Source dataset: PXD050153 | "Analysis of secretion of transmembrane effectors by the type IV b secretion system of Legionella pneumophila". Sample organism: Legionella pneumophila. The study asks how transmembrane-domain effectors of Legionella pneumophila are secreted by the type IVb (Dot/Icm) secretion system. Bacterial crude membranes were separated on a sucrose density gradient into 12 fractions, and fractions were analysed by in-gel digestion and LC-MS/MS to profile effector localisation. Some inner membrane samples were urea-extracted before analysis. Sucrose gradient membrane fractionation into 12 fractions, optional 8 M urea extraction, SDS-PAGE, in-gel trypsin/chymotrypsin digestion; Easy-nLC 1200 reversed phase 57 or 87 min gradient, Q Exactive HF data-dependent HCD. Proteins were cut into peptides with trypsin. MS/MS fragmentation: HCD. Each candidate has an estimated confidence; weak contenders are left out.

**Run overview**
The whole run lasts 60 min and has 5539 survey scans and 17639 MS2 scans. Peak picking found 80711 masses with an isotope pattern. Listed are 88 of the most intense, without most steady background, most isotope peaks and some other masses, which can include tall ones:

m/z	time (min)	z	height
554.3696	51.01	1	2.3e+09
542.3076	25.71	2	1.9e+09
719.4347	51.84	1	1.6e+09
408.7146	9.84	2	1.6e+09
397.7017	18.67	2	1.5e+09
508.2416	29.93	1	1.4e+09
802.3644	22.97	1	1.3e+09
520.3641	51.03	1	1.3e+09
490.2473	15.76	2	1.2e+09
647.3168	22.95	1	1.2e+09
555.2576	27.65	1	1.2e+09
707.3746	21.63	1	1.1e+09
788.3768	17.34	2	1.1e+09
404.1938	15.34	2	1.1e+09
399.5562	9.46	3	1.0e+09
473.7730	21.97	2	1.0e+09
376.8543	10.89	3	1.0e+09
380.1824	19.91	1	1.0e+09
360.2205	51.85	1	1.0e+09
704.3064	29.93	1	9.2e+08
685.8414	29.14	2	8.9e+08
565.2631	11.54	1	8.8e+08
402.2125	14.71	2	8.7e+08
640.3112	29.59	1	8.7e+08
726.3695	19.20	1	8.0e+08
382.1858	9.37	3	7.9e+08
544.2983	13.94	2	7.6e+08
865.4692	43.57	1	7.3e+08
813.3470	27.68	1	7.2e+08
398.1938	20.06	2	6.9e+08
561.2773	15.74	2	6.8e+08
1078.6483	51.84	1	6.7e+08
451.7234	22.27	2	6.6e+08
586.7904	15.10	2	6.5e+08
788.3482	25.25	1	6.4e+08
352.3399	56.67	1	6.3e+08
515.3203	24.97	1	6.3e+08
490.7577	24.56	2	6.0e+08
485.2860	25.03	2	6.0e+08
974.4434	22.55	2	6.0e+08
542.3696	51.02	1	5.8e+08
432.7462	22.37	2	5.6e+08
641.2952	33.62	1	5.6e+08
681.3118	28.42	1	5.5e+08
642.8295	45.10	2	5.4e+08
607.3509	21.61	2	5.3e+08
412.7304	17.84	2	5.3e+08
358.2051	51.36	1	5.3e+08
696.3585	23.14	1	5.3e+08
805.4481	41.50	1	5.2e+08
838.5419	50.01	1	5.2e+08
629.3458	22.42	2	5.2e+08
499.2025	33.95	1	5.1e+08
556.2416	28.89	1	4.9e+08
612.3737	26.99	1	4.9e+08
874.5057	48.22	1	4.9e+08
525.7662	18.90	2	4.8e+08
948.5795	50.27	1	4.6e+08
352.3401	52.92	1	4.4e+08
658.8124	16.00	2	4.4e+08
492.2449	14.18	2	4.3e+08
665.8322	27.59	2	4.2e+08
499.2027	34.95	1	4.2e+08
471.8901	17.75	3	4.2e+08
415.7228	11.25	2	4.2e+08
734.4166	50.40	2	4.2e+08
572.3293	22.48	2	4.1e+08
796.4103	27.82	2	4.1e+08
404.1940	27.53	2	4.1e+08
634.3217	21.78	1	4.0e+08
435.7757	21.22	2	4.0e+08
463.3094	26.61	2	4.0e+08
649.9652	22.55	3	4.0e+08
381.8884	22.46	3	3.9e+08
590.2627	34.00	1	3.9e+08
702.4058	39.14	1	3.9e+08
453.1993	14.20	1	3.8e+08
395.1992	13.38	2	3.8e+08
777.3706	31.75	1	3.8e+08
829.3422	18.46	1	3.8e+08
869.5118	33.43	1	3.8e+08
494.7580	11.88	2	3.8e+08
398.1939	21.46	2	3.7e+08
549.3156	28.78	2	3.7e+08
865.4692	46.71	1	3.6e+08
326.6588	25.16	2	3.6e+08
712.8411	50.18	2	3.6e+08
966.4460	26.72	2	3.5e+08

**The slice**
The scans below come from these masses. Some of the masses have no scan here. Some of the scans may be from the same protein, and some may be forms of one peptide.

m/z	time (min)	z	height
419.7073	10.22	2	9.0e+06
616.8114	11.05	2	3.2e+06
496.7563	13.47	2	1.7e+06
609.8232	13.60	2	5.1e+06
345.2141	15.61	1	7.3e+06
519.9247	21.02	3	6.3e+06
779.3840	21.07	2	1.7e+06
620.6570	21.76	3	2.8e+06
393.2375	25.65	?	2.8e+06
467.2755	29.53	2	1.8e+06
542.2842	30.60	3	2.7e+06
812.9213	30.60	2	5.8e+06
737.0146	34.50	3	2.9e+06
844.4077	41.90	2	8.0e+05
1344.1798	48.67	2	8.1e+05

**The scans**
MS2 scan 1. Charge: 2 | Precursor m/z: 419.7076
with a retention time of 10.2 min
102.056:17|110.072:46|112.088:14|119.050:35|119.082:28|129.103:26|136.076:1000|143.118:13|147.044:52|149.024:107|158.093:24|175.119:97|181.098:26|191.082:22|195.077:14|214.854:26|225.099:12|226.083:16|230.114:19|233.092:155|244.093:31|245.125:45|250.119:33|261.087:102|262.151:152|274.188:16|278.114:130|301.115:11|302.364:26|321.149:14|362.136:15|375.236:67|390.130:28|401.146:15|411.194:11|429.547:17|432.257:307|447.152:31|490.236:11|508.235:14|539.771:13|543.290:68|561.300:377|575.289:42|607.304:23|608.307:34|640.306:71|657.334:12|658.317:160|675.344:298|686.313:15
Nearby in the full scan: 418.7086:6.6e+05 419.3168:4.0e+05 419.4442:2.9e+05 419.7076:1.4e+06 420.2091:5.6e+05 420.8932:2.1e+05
Candidate: YNEGISR 99%
Peak assignments: 102.06 is immonium E, 112.09 is immonium R-17, 136.08 is immonium Y, 158.09 is y1-17, 175.12 is y1, 226.08 is int(NE-18), 244.09 is int(NE), 245.13 is y2-17, 250.12 is a2, 261.09 is b2-17, 262.15 is y2, 278.11 is b2, 301.12 is int(NEG), 375.24 is y3, 390.13 is b3-17, 411.19 is precursor-17^2, 432.26 is y4, 447.15 is b4-17, 543.29 is y5-18, 561.30 is y5, 657.33 is y6-18, 658.32 is y6-17, 675.34 is y6

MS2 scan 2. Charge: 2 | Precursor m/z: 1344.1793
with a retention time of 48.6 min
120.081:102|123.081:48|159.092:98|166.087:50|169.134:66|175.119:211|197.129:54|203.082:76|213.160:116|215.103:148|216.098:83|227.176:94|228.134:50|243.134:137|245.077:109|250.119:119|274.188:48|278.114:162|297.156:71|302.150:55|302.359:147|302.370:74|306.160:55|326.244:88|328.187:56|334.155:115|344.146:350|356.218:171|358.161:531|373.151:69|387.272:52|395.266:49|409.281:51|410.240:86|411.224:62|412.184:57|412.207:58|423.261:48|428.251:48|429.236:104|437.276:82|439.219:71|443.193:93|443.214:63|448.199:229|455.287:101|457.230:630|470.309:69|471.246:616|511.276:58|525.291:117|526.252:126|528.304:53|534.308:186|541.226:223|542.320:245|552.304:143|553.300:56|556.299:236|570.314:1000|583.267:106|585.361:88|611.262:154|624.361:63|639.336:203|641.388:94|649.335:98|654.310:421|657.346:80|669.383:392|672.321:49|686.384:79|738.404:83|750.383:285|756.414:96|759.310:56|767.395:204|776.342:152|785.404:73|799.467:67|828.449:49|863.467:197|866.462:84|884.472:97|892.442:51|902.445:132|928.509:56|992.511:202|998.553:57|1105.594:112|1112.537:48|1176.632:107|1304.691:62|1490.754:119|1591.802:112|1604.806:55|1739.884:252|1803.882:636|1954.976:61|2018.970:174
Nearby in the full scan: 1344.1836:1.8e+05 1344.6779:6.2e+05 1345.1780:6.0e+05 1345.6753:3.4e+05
Candidate: VDELLVSQPDTGEQALEITDM[Oxidation]LVR 99%
Peak assignments: 175.12 is y1, 213.16 is int(LV), 215.10 is b2, 216.10 is int(SQ), 227.18 is int(LL), 243.13 is int(EL), 245.08 is int(DE), 274.19 is y2, 326.24 is int(LLV), 344.15 is b3, 356.22 is int(ELL), 358.16 is int(DEL), 387.27 is y3, 428.25 is int(LVSQ), 429.24 is a4, 439.22 is b4-18, 455.29 is int(ELLV), 457.23 is b4, 470.31 is y4-64, 471.25 is int(DELL), 534.31 is y4, 542.32 is a5, 552.30 is b5-18, 570.31 is b5, 641.39 is a6, 649.34 is y5, 669.38 is b6, 686.38 is y6-64, 738.40 is b7-18, 750.38 is y6, 756.41 is b7, 799.47 is y7-64, 863.47 is y7, 866.46 is b8-18, 884.47 is b8, 902.45 is y16^2, 928.51 is y8-64, 992.51 is y8, 1105.59 is y9, 1176.63 is y10, 1304.69 is y11, 1490.75 is y13, 1591.80 is y14, 1739.88 is y16-64, 1803.88 is y16, 1954.98 is y18-64, 2018.97 is y18

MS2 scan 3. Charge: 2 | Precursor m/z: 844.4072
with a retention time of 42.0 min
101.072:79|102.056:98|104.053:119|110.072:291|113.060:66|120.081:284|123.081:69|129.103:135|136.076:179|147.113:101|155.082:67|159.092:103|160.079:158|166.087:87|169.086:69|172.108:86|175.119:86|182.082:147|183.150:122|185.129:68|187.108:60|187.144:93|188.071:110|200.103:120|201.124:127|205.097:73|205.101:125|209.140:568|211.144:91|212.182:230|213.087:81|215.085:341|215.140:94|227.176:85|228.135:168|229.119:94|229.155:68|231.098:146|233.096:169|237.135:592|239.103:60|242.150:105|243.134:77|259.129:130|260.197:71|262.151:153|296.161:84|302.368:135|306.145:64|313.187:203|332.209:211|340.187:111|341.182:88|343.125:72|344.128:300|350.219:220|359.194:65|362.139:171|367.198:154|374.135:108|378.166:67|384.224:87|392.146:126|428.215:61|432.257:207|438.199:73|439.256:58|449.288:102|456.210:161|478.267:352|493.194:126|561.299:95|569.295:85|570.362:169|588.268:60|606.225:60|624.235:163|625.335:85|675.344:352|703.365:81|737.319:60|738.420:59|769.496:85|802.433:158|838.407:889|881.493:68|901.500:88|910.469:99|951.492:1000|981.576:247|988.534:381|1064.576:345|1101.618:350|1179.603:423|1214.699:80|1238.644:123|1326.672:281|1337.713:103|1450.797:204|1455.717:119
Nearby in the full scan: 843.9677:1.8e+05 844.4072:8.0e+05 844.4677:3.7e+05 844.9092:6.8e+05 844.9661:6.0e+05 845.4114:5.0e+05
Compared with scan 1, the neutral mass is about 849.40 Da heavier. The peaks in common include scan 1's y1, y2, y4, y5 and y6.
Candidate: MTEFDILYNEGISR 99%
Peak assignments: 102.06 is immonium E, 104.05 is immonium M, 120.08 is immonium F, 136.08 is immonium Y, 175.12 is y1, 205.10 is a2, 215.09 is b2-18, 233.10 is b2, 262.15 is y2, 344.13 is b3-18, 362.14 is b3, 374.14 is int(EFD-18), 378.17 is int(TEF), 392.15 is int(EFD), 432.26 is y4, 493.19 is int(TEFD), 561.30 is y5, 606.23 is b5-18, 624.24 is b5, 675.34 is y6, 737.32 is b6, 838.41 is y7, 951.49 is y8, 1064.58 is y9, 1179.60 is y10, 1326.67 is y11, 1455.72 is y12

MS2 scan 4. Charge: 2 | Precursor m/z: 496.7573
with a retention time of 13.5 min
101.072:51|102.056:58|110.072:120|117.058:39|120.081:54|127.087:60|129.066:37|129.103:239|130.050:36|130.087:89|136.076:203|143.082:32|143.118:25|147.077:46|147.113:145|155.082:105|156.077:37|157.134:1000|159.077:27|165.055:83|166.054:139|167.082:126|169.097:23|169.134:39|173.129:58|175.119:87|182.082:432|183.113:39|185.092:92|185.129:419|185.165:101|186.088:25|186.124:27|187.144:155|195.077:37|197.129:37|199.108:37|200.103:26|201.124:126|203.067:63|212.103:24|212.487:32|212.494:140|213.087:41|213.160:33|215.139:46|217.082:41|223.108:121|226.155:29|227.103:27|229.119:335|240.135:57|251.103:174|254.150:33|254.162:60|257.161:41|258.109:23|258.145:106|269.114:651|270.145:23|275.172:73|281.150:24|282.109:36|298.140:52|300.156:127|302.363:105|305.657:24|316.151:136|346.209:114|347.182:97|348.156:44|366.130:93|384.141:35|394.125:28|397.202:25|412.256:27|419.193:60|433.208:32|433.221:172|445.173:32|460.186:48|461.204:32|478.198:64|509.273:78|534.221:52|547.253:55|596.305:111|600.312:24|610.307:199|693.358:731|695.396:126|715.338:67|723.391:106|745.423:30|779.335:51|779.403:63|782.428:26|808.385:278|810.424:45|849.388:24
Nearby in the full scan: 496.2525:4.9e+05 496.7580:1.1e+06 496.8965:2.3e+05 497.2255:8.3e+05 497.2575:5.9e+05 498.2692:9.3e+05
Candidate: ALDPSYAQK 99%
Peak assignments: 101.07 is immonium Q, 129.10 is y1-18, 130.09 is y1-17, 136.08 is immonium Y, 147.11 is y1, 157.13 is a2, 185.13 is b2, 257.16 is y2-18, 258.15 is y2-17, 275.17 is y2, 300.16 is b3, 346.21 is y3, 347.18 is y6^2, 348.16 is int(PSY), 419.19 is int(PSYA), 509.27 is y4, 547.25 is int(PSYAQ), 596.31 is y5, 693.36 is y6, 808.39 is y7

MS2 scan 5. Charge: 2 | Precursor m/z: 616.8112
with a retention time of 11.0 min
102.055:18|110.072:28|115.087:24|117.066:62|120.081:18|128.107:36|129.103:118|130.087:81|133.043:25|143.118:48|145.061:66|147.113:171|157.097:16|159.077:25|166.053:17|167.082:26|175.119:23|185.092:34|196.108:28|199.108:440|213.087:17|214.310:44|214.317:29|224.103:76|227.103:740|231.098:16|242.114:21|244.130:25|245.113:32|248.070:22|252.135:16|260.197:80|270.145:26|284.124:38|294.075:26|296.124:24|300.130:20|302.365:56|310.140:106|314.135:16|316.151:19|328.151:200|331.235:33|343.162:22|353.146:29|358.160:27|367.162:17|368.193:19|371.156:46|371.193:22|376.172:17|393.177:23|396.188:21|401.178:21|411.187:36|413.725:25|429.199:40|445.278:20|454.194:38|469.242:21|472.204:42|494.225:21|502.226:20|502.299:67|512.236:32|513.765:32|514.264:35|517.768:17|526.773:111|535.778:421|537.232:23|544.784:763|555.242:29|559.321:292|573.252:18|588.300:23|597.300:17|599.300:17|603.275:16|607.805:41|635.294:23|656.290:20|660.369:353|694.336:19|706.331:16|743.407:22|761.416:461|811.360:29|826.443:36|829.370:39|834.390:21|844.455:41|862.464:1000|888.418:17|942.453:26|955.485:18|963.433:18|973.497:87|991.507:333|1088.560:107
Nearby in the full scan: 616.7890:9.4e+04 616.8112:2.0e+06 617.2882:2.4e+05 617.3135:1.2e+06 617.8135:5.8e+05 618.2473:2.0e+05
Candidate: GSPETTTGGNALK 99%
Peak assignments: 102.06 is immonium E, 117.07 is a2, 129.10 is y1-18, 130.09 is y1-17, 145.06 is b2, 147.11 is y1, 157.10 is int(SP-28), 159.08 is int(TG), 167.08 is int(SP-18), 185.09 is int(SP), 199.11 is int(PE-28), 213.09 is int(ET-18), 224.10 is b3-18, 227.10 is int(PE), 231.10 is int(ET), 242.11 is b3, 260.20 is y2, 296.12 is int(SPE-18), 300.13 is int(GGNA), 310.14 is int(PET-18), 314.14 is int(SPE), 328.15 is int(PET), 331.24 is y3, 343.16 is a4, 353.15 is b4-18, 371.16 is b4, 429.20 is int(PETT), 445.28 is y4, 454.19 is b5-18, 472.20 is b5, 502.30 is y5, 535.78 is y11-18^2, 544.78 is y11^2, 555.24 is b6-18, 559.32 is y6, 573.25 is b6, 588.30 is y12^2, 607.81 is precursor-18^2, 656.29 is b7-18, 660.37 is y7, 743.41 is y8-18, 761.42 is y8, 844.46 is y9-18, 862.46 is y9, 973.50 is y10-18, 991.51 is y10, 1088.56 is y11

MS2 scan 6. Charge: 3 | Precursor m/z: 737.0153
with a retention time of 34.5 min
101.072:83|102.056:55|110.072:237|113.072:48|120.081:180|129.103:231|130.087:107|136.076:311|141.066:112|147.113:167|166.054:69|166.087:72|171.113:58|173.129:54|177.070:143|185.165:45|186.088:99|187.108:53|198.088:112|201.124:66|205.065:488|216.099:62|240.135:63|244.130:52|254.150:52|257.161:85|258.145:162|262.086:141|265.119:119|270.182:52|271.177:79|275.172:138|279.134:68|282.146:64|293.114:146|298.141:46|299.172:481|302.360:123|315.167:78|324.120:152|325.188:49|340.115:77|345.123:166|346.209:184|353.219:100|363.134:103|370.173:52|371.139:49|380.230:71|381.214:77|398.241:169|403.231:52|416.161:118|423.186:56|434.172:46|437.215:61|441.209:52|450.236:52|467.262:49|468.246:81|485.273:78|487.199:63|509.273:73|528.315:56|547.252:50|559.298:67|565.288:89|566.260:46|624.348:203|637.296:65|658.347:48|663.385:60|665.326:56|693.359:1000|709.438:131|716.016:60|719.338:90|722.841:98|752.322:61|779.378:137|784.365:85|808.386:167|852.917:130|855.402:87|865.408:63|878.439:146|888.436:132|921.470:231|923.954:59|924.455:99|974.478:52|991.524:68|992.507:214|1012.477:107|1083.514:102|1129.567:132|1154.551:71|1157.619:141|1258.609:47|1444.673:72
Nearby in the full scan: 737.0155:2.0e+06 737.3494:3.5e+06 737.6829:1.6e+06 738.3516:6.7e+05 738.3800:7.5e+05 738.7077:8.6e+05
Relative to scan 4, the neutral mass is about 1216.52 Da heavier. Shared peaks include scan 4's y1, y2, y3, y4, y6 and y7.
Candidate: M[Oxidation]GGTAAFIDAEHALDPSYAQK 99%
Peak assignments: 101.07 is immonium Q, 102.06 is immonium E, 110.07 is immonium H, 120.08 is immonium F, 129.10 is y1-18, 130.09 is y1-17, 136.08 is immonium Y, 141.07 is b2-64, 147.11 is y1, 177.07 is a2, 198.09 is b3-64, 205.07 is b2, 216.10 is int(GGT), 244.13 is int(TAA), 257.16 is y2-18, 258.15 is y2-17, 262.09 is b3, 275.17 is y2, 345.12 is b4-18, 346.21 is y3, 363.13 is b4, 370.17 is b5-64, 416.16 is b5-18, 434.17 is b5, 437.22 is int(HALD), 441.21 is b6-64, 487.20 is b6-18, 509.27 is y4, 547.25 is int(PSYAQ), 565.29 is y10^2, 665.33 is y12^2, 693.36 is y6, 722.84 is y13^2, 779.38 is y14^2, 808.39 is y7, 852.92 is y15^2, 888.44 is y16^2, 921.47 is y8, 923.95 is y17^2, 924.46 is y17^2 isotope, 974.48 is y18^2, 992.51 is y9, 1129.57 is y10, 1258.61 is y11, 1444.67 is y13

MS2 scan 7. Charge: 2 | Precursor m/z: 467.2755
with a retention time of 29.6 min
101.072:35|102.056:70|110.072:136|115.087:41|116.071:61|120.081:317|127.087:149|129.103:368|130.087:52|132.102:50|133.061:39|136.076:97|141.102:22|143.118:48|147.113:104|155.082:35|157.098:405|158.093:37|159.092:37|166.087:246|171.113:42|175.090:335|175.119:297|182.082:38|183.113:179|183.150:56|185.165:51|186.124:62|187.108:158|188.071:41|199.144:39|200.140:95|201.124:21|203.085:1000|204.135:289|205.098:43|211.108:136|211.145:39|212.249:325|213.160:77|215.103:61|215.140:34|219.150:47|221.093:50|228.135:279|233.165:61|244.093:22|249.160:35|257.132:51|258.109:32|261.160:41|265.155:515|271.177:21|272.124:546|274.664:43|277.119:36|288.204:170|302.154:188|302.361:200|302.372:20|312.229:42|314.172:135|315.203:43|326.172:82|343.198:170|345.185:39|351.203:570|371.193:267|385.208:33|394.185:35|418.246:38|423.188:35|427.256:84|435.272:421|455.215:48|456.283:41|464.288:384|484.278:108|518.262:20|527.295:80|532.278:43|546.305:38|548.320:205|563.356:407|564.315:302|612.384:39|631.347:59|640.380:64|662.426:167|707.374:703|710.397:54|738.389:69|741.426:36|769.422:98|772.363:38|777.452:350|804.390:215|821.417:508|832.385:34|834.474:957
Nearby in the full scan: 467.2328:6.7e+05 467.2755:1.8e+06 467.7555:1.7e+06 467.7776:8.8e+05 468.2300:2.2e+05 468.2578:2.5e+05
Candidate: VGDVVLFGK 99%
Peak assignments: 120.08 is immonium F, 129.10 is a2, 130.09 is y1-17, 147.11 is y1, 157.10 is b2, 186.12 is y2-18, 187.11 is y2-17, 204.14 is y2, 272.12 is b3, 312.23 is int(VVL), 314.17 is int(DVV), 343.20 is a4, 351.20 is y3, 371.19 is b4, 427.26 is int(DVVL), 464.29 is y4, 563.36 is y5, 662.43 is y6, 769.42 is b8-18, 777.45 is y7, 834.47 is y8

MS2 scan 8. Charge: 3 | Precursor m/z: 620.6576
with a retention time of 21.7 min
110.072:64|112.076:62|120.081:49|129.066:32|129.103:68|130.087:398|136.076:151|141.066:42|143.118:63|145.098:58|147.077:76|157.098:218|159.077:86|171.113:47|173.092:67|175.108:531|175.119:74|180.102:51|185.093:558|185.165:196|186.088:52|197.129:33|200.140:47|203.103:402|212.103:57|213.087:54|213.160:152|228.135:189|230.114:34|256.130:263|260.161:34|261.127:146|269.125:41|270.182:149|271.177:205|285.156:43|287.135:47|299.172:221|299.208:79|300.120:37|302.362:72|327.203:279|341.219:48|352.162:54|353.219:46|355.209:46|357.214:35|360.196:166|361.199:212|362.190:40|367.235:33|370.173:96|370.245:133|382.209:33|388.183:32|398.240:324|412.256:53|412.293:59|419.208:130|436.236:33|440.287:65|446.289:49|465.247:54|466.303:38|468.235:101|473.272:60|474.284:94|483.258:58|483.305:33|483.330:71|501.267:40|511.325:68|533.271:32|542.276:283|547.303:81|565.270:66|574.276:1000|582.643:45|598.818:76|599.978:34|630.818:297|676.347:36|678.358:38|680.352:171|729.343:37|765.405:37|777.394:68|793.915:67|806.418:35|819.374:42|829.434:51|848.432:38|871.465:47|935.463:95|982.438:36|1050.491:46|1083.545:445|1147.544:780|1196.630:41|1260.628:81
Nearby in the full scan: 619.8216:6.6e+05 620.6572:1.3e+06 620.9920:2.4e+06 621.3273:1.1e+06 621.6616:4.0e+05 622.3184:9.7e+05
Candidate: TTAGGIVIPDSATEKPM[Oxidation]R 99%
Peak assignments: 129.07 is int(AG), 141.07 is int(SA-18), 143.12 is int(GI-28), 145.10 is int(TA-28), 159.08 is int(SA), 171.11 is int(GI), 173.09 is int(TA), 175.11 is a2, 175.12 is y1, 185.09 is b2-18, 185.17 is int(IV-28), 186.09 is int(AGG), 203.10 is b2, 212.10 is int(TAG-18), 213.09 is int(PD), 213.16 is int(IV), 228.14 is int(GGI), 230.11 is int(TAG), 256.13 is b3-18, 270.18 is int(GIV), 287.14 is int(TAGG), 299.17 is int(AGGI), 300.12 is int(PDS), 327.20 is int(GGIV), 355.21 is y3-64, 370.17 is b5-18, 388.18 is b5, 419.21 is y3, 436.24 is y8-64^2, 468.24 is y8^2, 473.27 is a6, 483.26 is b6-18, 483.31 is y4-64, 501.27 is b6, 542.28 is y10-64^2, 547.30 is y4, 565.27 is y10-18^2, 574.28 is y10^2, 598.82 is y11-64^2, 630.82 is y11^2, 676.35 is y5, 680.35 is y12^2, 765.41 is y14^2, 777.39 is y6, 793.92 is y15^2, 829.43 is y16^2, 848.43 is y7, 871.47 is y8-64, 935.46 is y8, 1050.49 is y9, 1083.55 is y10-64, 1147.54 is y10, 1196.63 is y11-64, 1260.63 is y11

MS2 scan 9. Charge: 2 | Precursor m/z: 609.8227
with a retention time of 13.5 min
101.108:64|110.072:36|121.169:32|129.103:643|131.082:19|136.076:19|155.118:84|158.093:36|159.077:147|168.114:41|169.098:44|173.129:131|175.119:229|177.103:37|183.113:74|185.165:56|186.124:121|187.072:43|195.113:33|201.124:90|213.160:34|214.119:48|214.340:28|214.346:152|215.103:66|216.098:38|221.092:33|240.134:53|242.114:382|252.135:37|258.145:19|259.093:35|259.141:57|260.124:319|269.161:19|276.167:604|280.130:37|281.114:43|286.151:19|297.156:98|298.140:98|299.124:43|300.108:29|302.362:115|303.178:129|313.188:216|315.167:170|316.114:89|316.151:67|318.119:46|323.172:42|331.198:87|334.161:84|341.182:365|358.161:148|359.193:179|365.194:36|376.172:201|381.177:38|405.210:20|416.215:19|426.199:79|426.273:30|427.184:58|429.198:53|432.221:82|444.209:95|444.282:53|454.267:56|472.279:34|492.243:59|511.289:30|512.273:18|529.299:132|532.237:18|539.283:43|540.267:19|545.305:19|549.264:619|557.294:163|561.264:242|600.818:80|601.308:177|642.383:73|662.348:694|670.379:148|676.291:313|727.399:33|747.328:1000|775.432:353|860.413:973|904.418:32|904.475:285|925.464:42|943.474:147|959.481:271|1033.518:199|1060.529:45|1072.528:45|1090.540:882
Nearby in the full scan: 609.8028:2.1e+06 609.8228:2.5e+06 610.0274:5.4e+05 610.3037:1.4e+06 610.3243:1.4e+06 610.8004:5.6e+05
Candidate: KGEEILGSETR 99%
Peak assignments: 101.11 is a1, 158.09 is y1-17, 159.08 is int(GE-28), 168.11 is b2-18, 169.10 is b2-17, 175.12 is y1, 186.12 is b2, 187.07 is int(GE), 240.13 is int(LGS-18), 258.15 is int(LGS), 259.09 is int(EE), 259.14 is y2-17, 276.17 is y2, 297.16 is b3-18, 298.14 is b3-17, 315.17 is b3, 316.11 is int(GEE), 405.21 is y3, 416.22 is a4, 426.20 is b4-18, 427.18 is b4-17, 429.20 is int(GEEI), 444.21 is b4, 492.24 is y4, 529.30 is a5, 532.24 is y5-17, 539.28 is b5-18, 540.27 is b5-17, 549.26 is y5, 557.29 is b5, 600.82 is precursor-18^2, 601.31 is precursor-17^2, 642.38 is a6, 662.35 is y6, 670.38 is b6, 727.40 is b7, 775.43 is y7, 904.48 is y8, 925.46 is b9-18, 943.47 is b9, 1033.52 is y9, 1072.53 is y10-18, 1090.54 is y10

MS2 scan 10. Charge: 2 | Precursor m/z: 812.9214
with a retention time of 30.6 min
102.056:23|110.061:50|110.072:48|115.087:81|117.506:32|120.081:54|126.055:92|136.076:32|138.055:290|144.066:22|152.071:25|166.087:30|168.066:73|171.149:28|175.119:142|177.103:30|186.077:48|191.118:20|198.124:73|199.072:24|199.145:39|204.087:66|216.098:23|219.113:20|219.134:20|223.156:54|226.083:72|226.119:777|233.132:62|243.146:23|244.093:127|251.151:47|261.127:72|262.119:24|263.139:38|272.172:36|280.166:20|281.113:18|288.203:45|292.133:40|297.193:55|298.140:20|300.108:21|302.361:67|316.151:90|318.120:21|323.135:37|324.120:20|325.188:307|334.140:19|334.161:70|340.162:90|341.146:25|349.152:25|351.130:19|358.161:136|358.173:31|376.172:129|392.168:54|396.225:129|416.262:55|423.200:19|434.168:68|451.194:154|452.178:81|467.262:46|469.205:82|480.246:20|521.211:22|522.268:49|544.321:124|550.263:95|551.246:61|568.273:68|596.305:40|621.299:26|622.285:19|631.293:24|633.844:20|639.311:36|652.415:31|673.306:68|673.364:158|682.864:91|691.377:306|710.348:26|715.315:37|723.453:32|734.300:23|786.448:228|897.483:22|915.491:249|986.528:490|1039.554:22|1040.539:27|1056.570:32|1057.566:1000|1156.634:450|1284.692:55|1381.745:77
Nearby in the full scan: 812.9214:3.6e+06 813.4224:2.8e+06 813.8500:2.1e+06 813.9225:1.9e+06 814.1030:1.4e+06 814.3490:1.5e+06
Candidate: ENPQVAAELEQQIR 99%
Peak assignments: 102.06 is a1, 175.12 is y1, 198.12 is int(PQ-28), 216.10 is a2, 226.08 is b2-18, 226.12 is int(PQ), 244.09 is b2, 288.20 is y2, 323.14 is b3-18, 324.12 is b3-17, 325.19 is int(PQV), 340.16 is int(NPQ), 341.15 is b3, 396.23 is int(PQVA), 416.26 is y3, 451.19 is b4-18, 452.18 is b4-17, 467.26 is int(PQVAA), 469.21 is b4, 544.32 is y4, 550.26 is b5-18, 551.25 is b5-17, 568.27 is b5, 596.31 is int(PQVAAE), 621.30 is b6-18, 622.29 is b6-17, 633.84 is y11-18^2, 639.31 is b6, 673.36 is y5, 682.86 is y12-17^2, 691.38 is y12^2, 710.35 is b7, 786.45 is y6, 897.48 is y7-18, 915.49 is y7, 986.53 is y8, 1039.55 is y9-18, 1040.54 is y9-17, 1057.57 is y9, 1156.63 is y10, 1284.69 is y11, 1381.75 is y12

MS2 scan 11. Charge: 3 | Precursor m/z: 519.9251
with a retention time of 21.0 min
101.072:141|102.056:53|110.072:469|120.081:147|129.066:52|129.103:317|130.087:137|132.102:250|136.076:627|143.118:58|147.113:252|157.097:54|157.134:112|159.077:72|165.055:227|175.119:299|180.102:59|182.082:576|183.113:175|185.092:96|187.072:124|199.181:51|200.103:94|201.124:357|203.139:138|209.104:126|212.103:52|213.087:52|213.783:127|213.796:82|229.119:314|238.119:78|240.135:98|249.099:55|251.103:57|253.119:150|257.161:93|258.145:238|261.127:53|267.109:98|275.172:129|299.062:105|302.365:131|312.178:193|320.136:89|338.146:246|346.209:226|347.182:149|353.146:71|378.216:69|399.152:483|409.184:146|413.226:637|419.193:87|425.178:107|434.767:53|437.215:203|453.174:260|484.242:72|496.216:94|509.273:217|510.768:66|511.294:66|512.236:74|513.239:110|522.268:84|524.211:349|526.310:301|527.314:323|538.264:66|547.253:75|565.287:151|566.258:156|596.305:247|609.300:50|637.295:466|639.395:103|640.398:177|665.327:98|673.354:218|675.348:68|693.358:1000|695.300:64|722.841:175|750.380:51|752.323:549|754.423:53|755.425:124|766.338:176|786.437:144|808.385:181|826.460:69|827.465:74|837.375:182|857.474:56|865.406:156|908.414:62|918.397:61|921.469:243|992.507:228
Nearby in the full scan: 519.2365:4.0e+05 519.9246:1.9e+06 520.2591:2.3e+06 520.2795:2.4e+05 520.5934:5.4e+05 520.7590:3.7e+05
Against scan 4, the neutral mass is about 565.25 Da heavier. The peaks in common include that scan's y1, y2, y3, y4, y5, y6, y6^2 and y7. Shifted by that mass: scan 4's b2 to 750.38 (b7 here), b3 to 865.41 (b8 here).
Candidate: IDAEHALDPSYAQK 99%
Peak assignments: 101.07 is immonium Q, 102.06 is immonium E, 110.07 is immonium H, 129.10 is y1-18, 130.09 is y1-17, 136.08 is immonium Y, 147.11 is y1, 201.12 is a2, 229.12 is b2, 257.16 is y2-18, 258.15 is y2-17, 275.17 is y2, 320.14 is int(AEH-18), 338.15 is int(AEH), 346.21 is y3, 347.18 is y6^2, 409.18 is int(AEHA), 419.19 is int(PSYA), 437.22 is int(HALD), 453.17 is int(DAEH), 509.27 is y4, 538.26 is a5, 547.25 is int(PSYAQ), 565.29 is y10^2, 566.26 is b5, 596.31 is y5, 609.30 is a6, 637.30 is b6, 665.33 is y12^2, 675.35 is y6-18, 693.36 is y6, 722.84 is y13^2, 750.38 is b7, 808.39 is y7, 865.41 is b8, 921.47 is y8, 992.51 is y9

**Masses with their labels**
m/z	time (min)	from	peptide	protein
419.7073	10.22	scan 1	YNEGISR	recA
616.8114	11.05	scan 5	GSPETTTGGNALK	recA
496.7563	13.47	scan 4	ALDPSYAQK	recA
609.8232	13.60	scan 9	KGEEILGSETR	recA
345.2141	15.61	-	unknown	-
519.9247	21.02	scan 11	IDAEHALDPSYAQK	recA
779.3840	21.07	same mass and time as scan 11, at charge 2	IDAEHALDPSYAQK	recA
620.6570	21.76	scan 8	TTAGGIVIPDSATEKPM[Oxidation]R	groES
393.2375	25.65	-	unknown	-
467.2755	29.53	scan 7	VGDVVLFGK	groES
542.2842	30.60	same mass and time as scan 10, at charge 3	ENPQVAAELEQQIR	recA
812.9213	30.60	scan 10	ENPQVAAELEQQIR	recA
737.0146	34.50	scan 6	M[Oxidation]GGTAAFIDAEHALDPSYAQK	recA
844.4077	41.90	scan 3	MTEFDILYNEGISR	recA
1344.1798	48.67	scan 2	VDELLVSQPDTGEQALEITDM[Oxidation]LVR	recA

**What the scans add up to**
- Scans 1, 2, 3, 4, 5, 6, 9, 10 and 11: 9 peptides of Protein RecA (recA, Q5ZUJ7). These scans cover residues 86-106, 111-134, 204-216, 233-243, 257-270 and 311-324 of its 348 residues.
- Scans 7 and 8: 2 peptides of Co-chaperonin GroES (groES, P26879). These scans cover residues 20-37 and 61-69 of its 96 residues.